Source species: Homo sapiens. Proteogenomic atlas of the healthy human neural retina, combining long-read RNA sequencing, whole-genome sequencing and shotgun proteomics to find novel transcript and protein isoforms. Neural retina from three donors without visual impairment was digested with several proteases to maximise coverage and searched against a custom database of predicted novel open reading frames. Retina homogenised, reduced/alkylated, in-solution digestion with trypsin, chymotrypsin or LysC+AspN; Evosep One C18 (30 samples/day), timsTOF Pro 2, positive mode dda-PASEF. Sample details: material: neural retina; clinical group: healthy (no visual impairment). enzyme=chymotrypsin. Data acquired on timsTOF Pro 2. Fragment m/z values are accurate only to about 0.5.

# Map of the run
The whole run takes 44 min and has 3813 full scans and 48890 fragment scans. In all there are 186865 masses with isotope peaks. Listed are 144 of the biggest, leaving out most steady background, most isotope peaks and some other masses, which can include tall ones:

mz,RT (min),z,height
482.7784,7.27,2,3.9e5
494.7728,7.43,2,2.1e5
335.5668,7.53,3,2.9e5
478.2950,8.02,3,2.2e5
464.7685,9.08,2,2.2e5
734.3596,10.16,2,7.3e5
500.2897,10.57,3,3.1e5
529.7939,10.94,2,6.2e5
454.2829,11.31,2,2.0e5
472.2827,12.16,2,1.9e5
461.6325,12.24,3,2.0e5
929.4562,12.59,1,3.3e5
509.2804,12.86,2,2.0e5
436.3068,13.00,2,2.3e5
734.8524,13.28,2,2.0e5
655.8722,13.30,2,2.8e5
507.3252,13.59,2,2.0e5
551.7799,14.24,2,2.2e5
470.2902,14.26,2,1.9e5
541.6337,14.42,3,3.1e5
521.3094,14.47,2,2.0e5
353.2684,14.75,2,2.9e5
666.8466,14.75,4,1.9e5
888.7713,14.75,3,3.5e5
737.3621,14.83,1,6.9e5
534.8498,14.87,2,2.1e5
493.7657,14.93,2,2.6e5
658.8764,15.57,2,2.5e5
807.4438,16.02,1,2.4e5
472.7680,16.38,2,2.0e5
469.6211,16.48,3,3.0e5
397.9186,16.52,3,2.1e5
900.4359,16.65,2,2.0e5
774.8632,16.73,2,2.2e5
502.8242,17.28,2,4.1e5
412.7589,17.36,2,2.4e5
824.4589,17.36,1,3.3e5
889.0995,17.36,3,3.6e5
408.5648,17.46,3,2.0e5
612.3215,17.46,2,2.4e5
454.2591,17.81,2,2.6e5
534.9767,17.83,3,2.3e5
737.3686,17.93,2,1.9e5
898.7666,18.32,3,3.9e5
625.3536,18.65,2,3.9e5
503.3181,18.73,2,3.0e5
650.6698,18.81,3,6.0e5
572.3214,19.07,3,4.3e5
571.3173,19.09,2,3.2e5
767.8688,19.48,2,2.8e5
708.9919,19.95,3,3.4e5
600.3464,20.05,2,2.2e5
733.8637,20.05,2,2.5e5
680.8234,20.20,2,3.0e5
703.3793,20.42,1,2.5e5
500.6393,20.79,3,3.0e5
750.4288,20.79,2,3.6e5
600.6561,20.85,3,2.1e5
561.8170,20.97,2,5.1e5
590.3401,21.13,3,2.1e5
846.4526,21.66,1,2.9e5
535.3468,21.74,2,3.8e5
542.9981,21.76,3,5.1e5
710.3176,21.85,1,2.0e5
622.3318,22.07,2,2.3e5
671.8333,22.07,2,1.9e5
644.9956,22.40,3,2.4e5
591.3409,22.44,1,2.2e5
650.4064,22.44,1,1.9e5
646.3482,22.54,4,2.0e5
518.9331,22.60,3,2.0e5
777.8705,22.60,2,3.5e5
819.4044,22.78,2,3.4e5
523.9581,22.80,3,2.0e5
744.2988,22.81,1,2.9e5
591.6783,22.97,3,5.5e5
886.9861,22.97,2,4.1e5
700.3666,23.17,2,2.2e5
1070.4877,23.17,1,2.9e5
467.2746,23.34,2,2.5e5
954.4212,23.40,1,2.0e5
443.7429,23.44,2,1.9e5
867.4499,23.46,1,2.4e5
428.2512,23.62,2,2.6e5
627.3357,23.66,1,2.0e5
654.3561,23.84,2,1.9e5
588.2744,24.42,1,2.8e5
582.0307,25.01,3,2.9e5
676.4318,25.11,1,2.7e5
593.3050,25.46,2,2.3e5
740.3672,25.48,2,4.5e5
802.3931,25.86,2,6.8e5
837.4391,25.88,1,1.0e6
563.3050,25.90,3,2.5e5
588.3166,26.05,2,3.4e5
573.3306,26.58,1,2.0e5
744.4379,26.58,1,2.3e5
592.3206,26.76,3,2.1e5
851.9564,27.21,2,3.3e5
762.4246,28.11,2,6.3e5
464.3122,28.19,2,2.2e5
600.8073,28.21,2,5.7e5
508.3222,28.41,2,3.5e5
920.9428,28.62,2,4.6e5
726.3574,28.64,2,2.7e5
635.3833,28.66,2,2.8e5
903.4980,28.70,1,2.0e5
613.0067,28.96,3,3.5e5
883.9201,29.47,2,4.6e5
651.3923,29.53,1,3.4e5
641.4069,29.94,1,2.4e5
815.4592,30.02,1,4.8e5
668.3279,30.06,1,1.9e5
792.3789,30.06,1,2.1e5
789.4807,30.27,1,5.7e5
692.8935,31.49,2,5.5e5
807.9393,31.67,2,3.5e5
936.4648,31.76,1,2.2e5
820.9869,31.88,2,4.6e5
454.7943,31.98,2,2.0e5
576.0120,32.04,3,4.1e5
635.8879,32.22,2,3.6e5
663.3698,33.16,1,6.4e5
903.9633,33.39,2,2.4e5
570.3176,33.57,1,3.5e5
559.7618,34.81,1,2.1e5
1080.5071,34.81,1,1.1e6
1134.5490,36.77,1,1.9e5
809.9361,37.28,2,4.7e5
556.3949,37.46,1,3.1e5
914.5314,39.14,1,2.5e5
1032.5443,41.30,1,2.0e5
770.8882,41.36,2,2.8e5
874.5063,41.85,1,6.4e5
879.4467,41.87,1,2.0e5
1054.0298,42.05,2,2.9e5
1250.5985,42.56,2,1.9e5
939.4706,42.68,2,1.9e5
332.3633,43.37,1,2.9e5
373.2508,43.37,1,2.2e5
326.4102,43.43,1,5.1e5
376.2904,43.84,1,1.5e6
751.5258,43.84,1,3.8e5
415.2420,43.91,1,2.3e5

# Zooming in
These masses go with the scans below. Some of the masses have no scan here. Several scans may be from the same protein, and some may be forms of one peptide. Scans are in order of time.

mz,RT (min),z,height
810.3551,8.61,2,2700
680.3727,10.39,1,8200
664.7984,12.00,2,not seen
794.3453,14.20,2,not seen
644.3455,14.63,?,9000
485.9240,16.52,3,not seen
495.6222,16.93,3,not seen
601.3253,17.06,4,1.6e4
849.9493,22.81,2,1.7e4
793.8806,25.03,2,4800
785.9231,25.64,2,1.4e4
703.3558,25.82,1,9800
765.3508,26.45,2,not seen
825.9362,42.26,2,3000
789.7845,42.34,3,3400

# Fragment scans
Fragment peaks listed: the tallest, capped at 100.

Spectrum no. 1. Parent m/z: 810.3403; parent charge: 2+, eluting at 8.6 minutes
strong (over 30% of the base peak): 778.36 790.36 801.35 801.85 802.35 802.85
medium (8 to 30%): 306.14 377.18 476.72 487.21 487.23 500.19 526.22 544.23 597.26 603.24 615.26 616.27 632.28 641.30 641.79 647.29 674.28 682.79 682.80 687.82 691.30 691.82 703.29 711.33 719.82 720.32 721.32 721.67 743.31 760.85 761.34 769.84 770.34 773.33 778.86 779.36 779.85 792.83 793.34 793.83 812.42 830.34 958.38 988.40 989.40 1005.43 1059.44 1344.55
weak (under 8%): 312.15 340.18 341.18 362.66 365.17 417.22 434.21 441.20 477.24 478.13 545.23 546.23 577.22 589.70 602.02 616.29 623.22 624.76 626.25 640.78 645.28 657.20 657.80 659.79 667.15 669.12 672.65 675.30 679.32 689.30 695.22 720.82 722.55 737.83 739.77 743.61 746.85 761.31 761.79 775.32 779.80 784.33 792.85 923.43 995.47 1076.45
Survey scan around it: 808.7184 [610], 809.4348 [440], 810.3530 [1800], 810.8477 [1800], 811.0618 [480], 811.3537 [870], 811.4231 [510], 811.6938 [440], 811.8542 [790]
Labelled peaks: y3 (340.18) | y4 (487.21) | y5 (544.23) | y6 (615.26) | y7 (743.31) | y8 (830.34) | y10 (958.38) | y14 (1344.55) | b8 (790.36) | b10 (1005.43) | b11 (1076.45) | b15++ (719.82) | y5-H2O (526.22) | y6-H2O (597.26) | b6-NH3 (645.28) | b8-NH3 (773.33) | b10-NH3 (988.40) | b11-NH3 (1059.44) | a7 (691.30) | prec-H2O++ (801.35) | y5 iso1 (545.23) | y6 iso1 (616.27)
Peptide: QM(+15.99)GSNKGASQAGM(+15.99)TGY [near certain]

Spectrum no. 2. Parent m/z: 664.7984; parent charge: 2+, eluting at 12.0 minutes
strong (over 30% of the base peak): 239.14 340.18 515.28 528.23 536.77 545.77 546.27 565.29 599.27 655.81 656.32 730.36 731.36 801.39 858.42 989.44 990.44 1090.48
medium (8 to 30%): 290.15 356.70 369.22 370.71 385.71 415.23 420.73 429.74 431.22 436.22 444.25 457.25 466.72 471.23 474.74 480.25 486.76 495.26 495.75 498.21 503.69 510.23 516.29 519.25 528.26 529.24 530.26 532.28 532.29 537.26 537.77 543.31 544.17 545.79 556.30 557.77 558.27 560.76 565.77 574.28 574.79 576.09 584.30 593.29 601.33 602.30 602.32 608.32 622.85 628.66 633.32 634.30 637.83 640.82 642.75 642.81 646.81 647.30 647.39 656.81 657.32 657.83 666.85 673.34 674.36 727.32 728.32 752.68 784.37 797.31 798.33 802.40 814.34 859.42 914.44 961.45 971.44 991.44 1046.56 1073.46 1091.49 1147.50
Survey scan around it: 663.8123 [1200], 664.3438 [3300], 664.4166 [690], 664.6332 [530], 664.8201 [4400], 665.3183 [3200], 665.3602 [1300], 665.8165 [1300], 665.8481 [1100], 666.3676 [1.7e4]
Labelled peaks: y2 (239.14) | y3 (340.18) | y4 (471.23) | y5 (528.23) | y6 (599.27) | y7 (727.32) | y8 (814.34) | b5 (444.25) | b6 (515.28) | b7 (602.30) | b8 (730.36) | b9 (801.39) | b10 (858.42) | b11 (989.44) | b12 (1090.48) | b12++ (545.77) | b13 (1147.50) | y5-H2O (510.23) | y8-NH3 (797.31) | b4-H2O (369.22) | b6-NH3 (498.21) | b7-H2O (584.30) | b9-NH3 (784.37) | b11-H2O (971.44) | b12-NH3 (1073.46) | prec-H2O++ (655.81) | b6 iso1 (516.29) | y8-NH3 iso1 (798.33) | b9 iso1 (802.40) | b10 iso1 (859.42) | b11 iso1 (990.44) | b12 iso1 (1091.49)
Peptide: GSNKGASQAGMTGY [near certain]

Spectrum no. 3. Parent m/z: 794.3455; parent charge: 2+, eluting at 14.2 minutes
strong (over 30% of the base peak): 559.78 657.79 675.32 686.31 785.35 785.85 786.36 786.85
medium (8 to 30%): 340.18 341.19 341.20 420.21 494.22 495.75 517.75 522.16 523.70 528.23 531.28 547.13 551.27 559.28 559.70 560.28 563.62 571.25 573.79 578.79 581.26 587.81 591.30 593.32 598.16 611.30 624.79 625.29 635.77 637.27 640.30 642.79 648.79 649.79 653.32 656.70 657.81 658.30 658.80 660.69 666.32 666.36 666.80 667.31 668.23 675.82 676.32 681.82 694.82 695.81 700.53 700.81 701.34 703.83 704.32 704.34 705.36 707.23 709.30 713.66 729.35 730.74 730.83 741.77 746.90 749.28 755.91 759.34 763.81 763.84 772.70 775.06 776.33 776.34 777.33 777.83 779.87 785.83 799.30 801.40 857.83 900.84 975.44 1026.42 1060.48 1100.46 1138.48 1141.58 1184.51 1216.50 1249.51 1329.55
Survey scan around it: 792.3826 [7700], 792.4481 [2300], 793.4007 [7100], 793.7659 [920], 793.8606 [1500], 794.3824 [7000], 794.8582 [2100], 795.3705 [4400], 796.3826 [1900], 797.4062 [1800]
Compared with scan 2, the neutral mass is about 259.09 Da heavier. Recurring here: that scan's y3 and y5. Shifted by that mass: that scan's b9 to 1060.48 (b11 here).
Labelled peaks: y3 (340.18) | y5 (528.23) | y12 (1184.51) | b11 (1060.48) | b7-NH3 (686.31) | b12-NH3 (1100.46) | b14++ or a7 (675.32) | prec-H2O++ (785.35)
Peptide: QMGSNKGASQAGMTGY [near certain]

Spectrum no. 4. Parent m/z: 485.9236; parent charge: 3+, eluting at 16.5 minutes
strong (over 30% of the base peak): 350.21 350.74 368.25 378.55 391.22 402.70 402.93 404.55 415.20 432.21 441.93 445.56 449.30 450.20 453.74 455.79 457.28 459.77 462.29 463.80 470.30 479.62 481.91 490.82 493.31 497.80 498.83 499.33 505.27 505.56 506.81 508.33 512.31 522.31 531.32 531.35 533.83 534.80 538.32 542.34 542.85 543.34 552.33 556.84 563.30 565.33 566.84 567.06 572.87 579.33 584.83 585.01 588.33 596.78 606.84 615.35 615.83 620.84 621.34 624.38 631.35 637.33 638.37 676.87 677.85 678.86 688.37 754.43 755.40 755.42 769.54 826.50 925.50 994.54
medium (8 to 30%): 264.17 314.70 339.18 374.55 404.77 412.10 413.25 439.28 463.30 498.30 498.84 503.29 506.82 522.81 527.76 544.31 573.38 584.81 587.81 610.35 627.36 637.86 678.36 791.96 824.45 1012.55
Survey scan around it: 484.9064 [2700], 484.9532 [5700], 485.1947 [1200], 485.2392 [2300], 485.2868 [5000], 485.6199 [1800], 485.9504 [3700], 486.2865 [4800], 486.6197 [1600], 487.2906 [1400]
Labelled peaks: nothing assigned
Peptide: no reliable match

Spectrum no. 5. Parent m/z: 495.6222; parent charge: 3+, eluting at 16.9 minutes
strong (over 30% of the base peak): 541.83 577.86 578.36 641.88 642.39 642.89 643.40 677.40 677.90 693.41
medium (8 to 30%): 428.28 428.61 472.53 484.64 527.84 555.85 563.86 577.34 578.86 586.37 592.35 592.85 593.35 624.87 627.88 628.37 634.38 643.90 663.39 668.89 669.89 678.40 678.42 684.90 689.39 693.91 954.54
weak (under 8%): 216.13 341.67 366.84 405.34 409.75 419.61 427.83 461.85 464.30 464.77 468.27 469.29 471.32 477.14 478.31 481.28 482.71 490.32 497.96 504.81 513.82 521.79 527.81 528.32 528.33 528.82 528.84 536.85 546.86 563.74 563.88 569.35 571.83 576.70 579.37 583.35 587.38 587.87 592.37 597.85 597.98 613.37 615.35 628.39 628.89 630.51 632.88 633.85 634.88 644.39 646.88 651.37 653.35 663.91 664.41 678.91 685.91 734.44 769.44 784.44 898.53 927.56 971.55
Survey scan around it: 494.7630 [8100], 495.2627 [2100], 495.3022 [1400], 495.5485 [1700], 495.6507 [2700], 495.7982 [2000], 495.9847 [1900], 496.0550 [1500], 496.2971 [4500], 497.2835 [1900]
Labelled peaks: y10 (971.55) | y15++ (693.41) | b11 (954.54) | b13++ (577.86) | b14++ (641.88) | b15++ (677.40)
Peptide: VTGAGKGIGRGTVQAL [near certain]

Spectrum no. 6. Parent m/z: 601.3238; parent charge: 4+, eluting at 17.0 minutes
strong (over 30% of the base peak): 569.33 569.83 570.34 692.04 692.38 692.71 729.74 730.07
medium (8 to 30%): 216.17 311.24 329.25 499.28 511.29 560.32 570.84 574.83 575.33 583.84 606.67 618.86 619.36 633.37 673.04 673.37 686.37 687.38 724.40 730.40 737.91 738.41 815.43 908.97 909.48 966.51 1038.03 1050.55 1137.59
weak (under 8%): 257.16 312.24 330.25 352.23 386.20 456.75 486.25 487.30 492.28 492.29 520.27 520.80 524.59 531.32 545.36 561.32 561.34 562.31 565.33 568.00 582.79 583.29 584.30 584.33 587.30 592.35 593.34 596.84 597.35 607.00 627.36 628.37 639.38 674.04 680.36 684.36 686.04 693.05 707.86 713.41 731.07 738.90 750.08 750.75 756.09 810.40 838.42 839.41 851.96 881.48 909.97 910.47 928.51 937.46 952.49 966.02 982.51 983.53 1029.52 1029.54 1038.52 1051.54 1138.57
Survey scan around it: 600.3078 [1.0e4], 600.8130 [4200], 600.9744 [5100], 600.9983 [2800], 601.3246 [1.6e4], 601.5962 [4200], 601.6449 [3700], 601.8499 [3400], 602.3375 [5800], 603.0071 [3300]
Labelled peaks: nothing assigned
Peptide: none found

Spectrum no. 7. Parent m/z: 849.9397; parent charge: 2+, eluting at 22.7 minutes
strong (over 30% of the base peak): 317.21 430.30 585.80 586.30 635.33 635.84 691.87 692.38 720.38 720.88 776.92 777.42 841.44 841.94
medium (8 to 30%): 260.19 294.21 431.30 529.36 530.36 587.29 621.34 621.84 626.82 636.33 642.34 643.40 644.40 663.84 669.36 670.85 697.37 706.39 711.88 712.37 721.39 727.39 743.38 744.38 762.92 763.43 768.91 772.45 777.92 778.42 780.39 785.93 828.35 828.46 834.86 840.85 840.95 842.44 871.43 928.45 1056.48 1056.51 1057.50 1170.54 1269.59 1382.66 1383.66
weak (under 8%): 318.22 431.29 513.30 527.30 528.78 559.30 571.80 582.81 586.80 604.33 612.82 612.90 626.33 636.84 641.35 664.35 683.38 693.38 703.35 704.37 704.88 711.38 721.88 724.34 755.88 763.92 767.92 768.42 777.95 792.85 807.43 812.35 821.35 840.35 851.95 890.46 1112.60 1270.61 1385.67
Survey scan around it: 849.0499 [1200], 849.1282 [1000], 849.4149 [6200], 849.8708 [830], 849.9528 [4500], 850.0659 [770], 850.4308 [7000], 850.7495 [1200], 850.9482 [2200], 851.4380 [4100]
Labelled peaks: y2 (260.19) | y3 (317.21) | y4 (430.30) | y5 (529.36) | y6 (643.40) | y8 (828.46) | y10 (1112.60) | b5 (587.29) | b6 (743.38) | b7 (871.43) | b8 (928.45) | b9 (1056.48) | b10 (1170.54) | b10++ (585.80) | b11 (1269.59) | b11++ (635.33) | b12 (1382.66) | b12++ (691.87) | b13++ (720.38) | b14++ (776.92) | y6-NH3 (626.33) | a5 (559.30) | prec-H2O++ (840.85) | y4 iso1 (431.29) | b11 iso1 (1270.61) | b12 iso1 (1383.66)
Peptide: SEEQLRQGQNVIGLQ [near certain]

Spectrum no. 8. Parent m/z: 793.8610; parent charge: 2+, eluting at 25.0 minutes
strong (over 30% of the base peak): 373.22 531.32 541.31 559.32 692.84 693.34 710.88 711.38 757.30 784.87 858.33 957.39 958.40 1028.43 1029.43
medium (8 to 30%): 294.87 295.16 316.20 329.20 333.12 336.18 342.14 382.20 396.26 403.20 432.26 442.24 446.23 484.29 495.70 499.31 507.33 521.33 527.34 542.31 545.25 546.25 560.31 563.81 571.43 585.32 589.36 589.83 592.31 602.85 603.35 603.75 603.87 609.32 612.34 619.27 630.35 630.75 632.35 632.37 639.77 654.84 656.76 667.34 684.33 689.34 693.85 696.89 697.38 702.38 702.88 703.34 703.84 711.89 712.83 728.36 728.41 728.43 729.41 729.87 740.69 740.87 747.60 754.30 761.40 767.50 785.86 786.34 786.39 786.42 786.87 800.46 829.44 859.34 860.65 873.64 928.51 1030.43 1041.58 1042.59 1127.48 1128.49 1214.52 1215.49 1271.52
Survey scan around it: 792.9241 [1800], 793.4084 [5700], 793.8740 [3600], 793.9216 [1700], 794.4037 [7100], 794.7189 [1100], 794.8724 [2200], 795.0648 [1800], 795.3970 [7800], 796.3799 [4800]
Labelled peaks: y2 (342.14) | y6 (757.30) | y7 (858.33) | y8 (957.39) | y9 (1028.43) | y10 (1127.48) | y11 (1214.52) | y12 (1271.52) | y13++ (692.84) | y14++ (728.36) | b3 (316.20) | b4 (373.22) | b6 (559.32) | b7 (630.35) | b8 (729.41) | b5-H2O (442.24) | b6-H2O (541.31) | b7-H2O (612.34) | b8-H2O (711.38) | a5 (432.26) | a6 (531.32) | prec-H2O++ (784.87) | y7 iso1 (859.34) | y8 iso1 (958.40) | y10 iso1 (1128.49) | y11 iso1 (1215.49)
Peptide: MALGSVAVTKDDGC(+57.02)Y [near certain]

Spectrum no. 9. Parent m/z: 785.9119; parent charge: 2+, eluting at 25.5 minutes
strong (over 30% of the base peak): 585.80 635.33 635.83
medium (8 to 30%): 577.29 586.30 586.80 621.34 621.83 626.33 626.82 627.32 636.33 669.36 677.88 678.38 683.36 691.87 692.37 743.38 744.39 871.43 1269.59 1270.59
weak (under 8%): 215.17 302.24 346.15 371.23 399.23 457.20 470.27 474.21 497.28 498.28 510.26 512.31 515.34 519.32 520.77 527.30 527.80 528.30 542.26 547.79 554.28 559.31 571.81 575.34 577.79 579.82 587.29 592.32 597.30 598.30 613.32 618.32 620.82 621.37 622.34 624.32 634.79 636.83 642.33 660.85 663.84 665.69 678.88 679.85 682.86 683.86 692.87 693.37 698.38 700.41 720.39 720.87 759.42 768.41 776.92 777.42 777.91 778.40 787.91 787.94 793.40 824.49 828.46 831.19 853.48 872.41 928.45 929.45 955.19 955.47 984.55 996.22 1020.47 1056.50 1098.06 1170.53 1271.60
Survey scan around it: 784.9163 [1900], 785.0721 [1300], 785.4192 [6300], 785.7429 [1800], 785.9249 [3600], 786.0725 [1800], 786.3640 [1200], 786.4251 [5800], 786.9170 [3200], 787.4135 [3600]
Compared with scan 7, the neutral mass is about 128.06 Da lighter. Shared peaks include that scan's b7, b8, b9, b10, b10++, b11, b11++ and b12++. Shifted by that mass: scan 7's y4 to 302.24 (y3 here), y6 to 515.34 (y5 here), y8 to 700.41 (y7 here), y10 to 984.55 (y9 here).
Labelled peaks: y3 (302.24) | y5 (515.34) | y7 (700.41) | y8 (828.46) | y9 (984.55) | y12++ (677.88) | b3 (346.15) | b4 (474.21) | b6 (743.38) | b7 (871.43) | b8 (928.45) | b9 (1056.50) | b10 (1170.53) | b10++ (585.80) | b11 (1269.59) | b11++ (635.33) | b12++ (691.87) | y5-H2O (497.28) | y5-NH3 (498.28) | b4-NH3 (457.20) | b7-H2O (853.48) | a5 (559.31) | y6-NH3 or b11-H2O++ (626.33) | b7 iso1 (872.41) | b8 iso1 (929.45)
Peptide: SEEQLRQGQNVIGL [near certain]

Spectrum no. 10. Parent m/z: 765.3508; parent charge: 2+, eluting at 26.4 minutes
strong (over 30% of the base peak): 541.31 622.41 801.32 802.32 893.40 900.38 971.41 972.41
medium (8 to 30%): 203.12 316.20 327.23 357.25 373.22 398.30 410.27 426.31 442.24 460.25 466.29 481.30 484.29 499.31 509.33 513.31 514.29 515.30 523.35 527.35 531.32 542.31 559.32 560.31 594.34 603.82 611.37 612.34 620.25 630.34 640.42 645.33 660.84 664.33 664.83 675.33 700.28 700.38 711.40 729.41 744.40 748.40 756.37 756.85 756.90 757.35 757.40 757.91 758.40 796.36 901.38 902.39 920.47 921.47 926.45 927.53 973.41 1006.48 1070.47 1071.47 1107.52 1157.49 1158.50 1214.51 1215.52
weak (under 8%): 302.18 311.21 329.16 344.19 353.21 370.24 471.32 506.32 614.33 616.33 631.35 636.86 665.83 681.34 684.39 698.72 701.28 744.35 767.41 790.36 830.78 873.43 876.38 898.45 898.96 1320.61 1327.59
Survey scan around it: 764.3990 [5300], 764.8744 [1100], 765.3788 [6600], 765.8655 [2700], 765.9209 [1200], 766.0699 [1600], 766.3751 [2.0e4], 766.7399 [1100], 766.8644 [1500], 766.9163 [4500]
Against scan 8, this peptide measures about 57.02 Da lighter. The peaks in common include that scan's b3, b4, b6, b7 and b8. Moved by the same mass: that scan's y6 to 700.28, y7 to 801.32, y8 to 900.38, y9 to 971.41, y10 to 1070.47.
Labelled peaks: y6 (700.28) | y7 (801.32) | y8 (900.38) | y9 (971.41) | y10 (1070.47) | y11 (1157.49) | y12 (1214.51) | y13 (1327.59) | y13++ (664.33) | b2 (203.12) | b3 (316.20) | b4 (373.22) | b5 (460.25) | b6 (559.32) | b7 (630.34) | b8 (729.41) | b5-H2O (442.24) | b6-H2O (541.31) | b7-H2O (612.34) | b8-H2O (711.40) | a6 (531.32) | a14 (1320.61) | prec-H2O++ (756.37) | b6-H2O iso1 (542.31) | b7 iso1 (631.35) | y7 iso1 (802.32) | y8 iso1 (901.38) | y9 iso1 (972.41) | y10 iso1 (1071.47) | y11 iso1 (1158.50) | y12 iso1 (1215.52)
Peptide: MALGSVAVTKDDGCY [near certain]

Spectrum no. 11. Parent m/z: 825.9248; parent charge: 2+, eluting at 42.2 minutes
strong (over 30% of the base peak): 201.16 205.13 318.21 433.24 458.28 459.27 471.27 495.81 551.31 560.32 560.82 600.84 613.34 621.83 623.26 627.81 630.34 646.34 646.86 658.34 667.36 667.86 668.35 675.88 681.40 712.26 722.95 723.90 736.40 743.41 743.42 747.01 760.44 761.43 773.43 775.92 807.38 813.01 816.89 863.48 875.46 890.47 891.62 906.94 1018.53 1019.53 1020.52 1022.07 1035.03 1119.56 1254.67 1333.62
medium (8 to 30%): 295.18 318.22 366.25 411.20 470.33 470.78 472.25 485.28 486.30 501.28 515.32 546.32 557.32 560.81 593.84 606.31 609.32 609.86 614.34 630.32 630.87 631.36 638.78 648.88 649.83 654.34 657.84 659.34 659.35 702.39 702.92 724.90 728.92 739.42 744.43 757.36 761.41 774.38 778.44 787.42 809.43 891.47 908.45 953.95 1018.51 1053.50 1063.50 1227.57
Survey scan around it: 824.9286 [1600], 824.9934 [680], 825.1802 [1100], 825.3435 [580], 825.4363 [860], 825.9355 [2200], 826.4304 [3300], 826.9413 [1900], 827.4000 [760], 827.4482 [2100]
Labelled peaks: y1 (205.13) | y2 (318.21) | y3 (433.24) | y6 (761.43) | y7 (908.45) | b5 (515.32) | b6 (630.34) | b7 (743.41) | b8 (890.47) | b9 (1018.53) | b10 (1119.56) | b11++ (609.86) | b12 (1333.62) | b3-H2O (295.18) | b6-NH3 (613.34) | prec-H2O++ (816.89) | b9 iso1 (1019.53)
Peptide: GVRTTDIFQTVDLW [near certain]

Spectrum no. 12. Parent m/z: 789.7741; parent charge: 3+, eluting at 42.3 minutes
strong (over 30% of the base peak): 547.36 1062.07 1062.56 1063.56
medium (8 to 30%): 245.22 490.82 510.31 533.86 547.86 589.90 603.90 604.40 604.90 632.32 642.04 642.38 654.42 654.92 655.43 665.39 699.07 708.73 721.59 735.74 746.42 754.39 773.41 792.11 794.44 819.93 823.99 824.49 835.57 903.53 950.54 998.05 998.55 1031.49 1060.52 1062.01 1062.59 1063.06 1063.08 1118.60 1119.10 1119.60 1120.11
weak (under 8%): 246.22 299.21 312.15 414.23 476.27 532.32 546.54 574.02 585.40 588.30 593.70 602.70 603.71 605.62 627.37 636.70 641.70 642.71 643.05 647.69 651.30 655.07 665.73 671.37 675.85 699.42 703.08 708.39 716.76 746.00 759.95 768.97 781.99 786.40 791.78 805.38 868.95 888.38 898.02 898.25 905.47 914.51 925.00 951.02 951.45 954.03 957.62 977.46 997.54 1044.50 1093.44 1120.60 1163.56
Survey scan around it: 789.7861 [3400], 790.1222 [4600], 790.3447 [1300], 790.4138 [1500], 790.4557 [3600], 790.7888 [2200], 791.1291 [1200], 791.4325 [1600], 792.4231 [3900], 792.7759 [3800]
Labelled peaks: y2 (245.22) | y6 (721.59) | y9 (1060.52) | y20++ (1120.11) | b7 (794.44) | b9++ (490.82) | b10++ (547.36) | b11++ (603.90) | b12++ (654.42) | b14++ (759.95) | b15++ (823.99) | b17+++ (642.04) | b18++ (998.05) | b19++ (1062.56) | b19+++ (708.73) | b20++ (1118.60) | b20+++ (746.42)
Peptide: KEKVVPLADIITPNQFEAELL [near certain]

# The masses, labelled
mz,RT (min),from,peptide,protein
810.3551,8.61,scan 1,QM(+15.99)GSNKGASQAGM(+15.99)TGY,TAGLN3
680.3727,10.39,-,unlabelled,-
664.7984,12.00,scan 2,GSNKGASQAGMTGY,TAGLN3
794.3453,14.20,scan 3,QMGSNKGASQAGMTGY,TAGLN3
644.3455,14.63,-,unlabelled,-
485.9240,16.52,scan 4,unlabelled,-
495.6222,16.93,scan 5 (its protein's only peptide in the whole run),VTGAGKGIGRGTVQAL,DCXR (rests on one peptide)
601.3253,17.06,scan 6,unlabelled,-
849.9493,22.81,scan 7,SEEQLRQGQNVIGLQ,TAGLN3
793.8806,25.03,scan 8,MALGSVAVTKDDGC(+57.02)Y,TAGLN3
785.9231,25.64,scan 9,SEEQLRQGQNVIGL,TAGLN3
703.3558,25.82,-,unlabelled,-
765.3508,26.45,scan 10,MALGSVAVTKDDGCY,TAGLN3
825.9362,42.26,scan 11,GVRTTDIFQTVDLW,TAGLN3
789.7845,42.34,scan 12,KEKVVPLADIITPNQFEAELL,PDXK

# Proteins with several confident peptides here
- Scans 1, 2, 3, 7, 8, 9, 10 and 11: 6 peptides of Transgelin-3 (TAGLN3, Q9UI15). These scans cover residues 104-117, 130-144 and 163-192 of its 199 residues.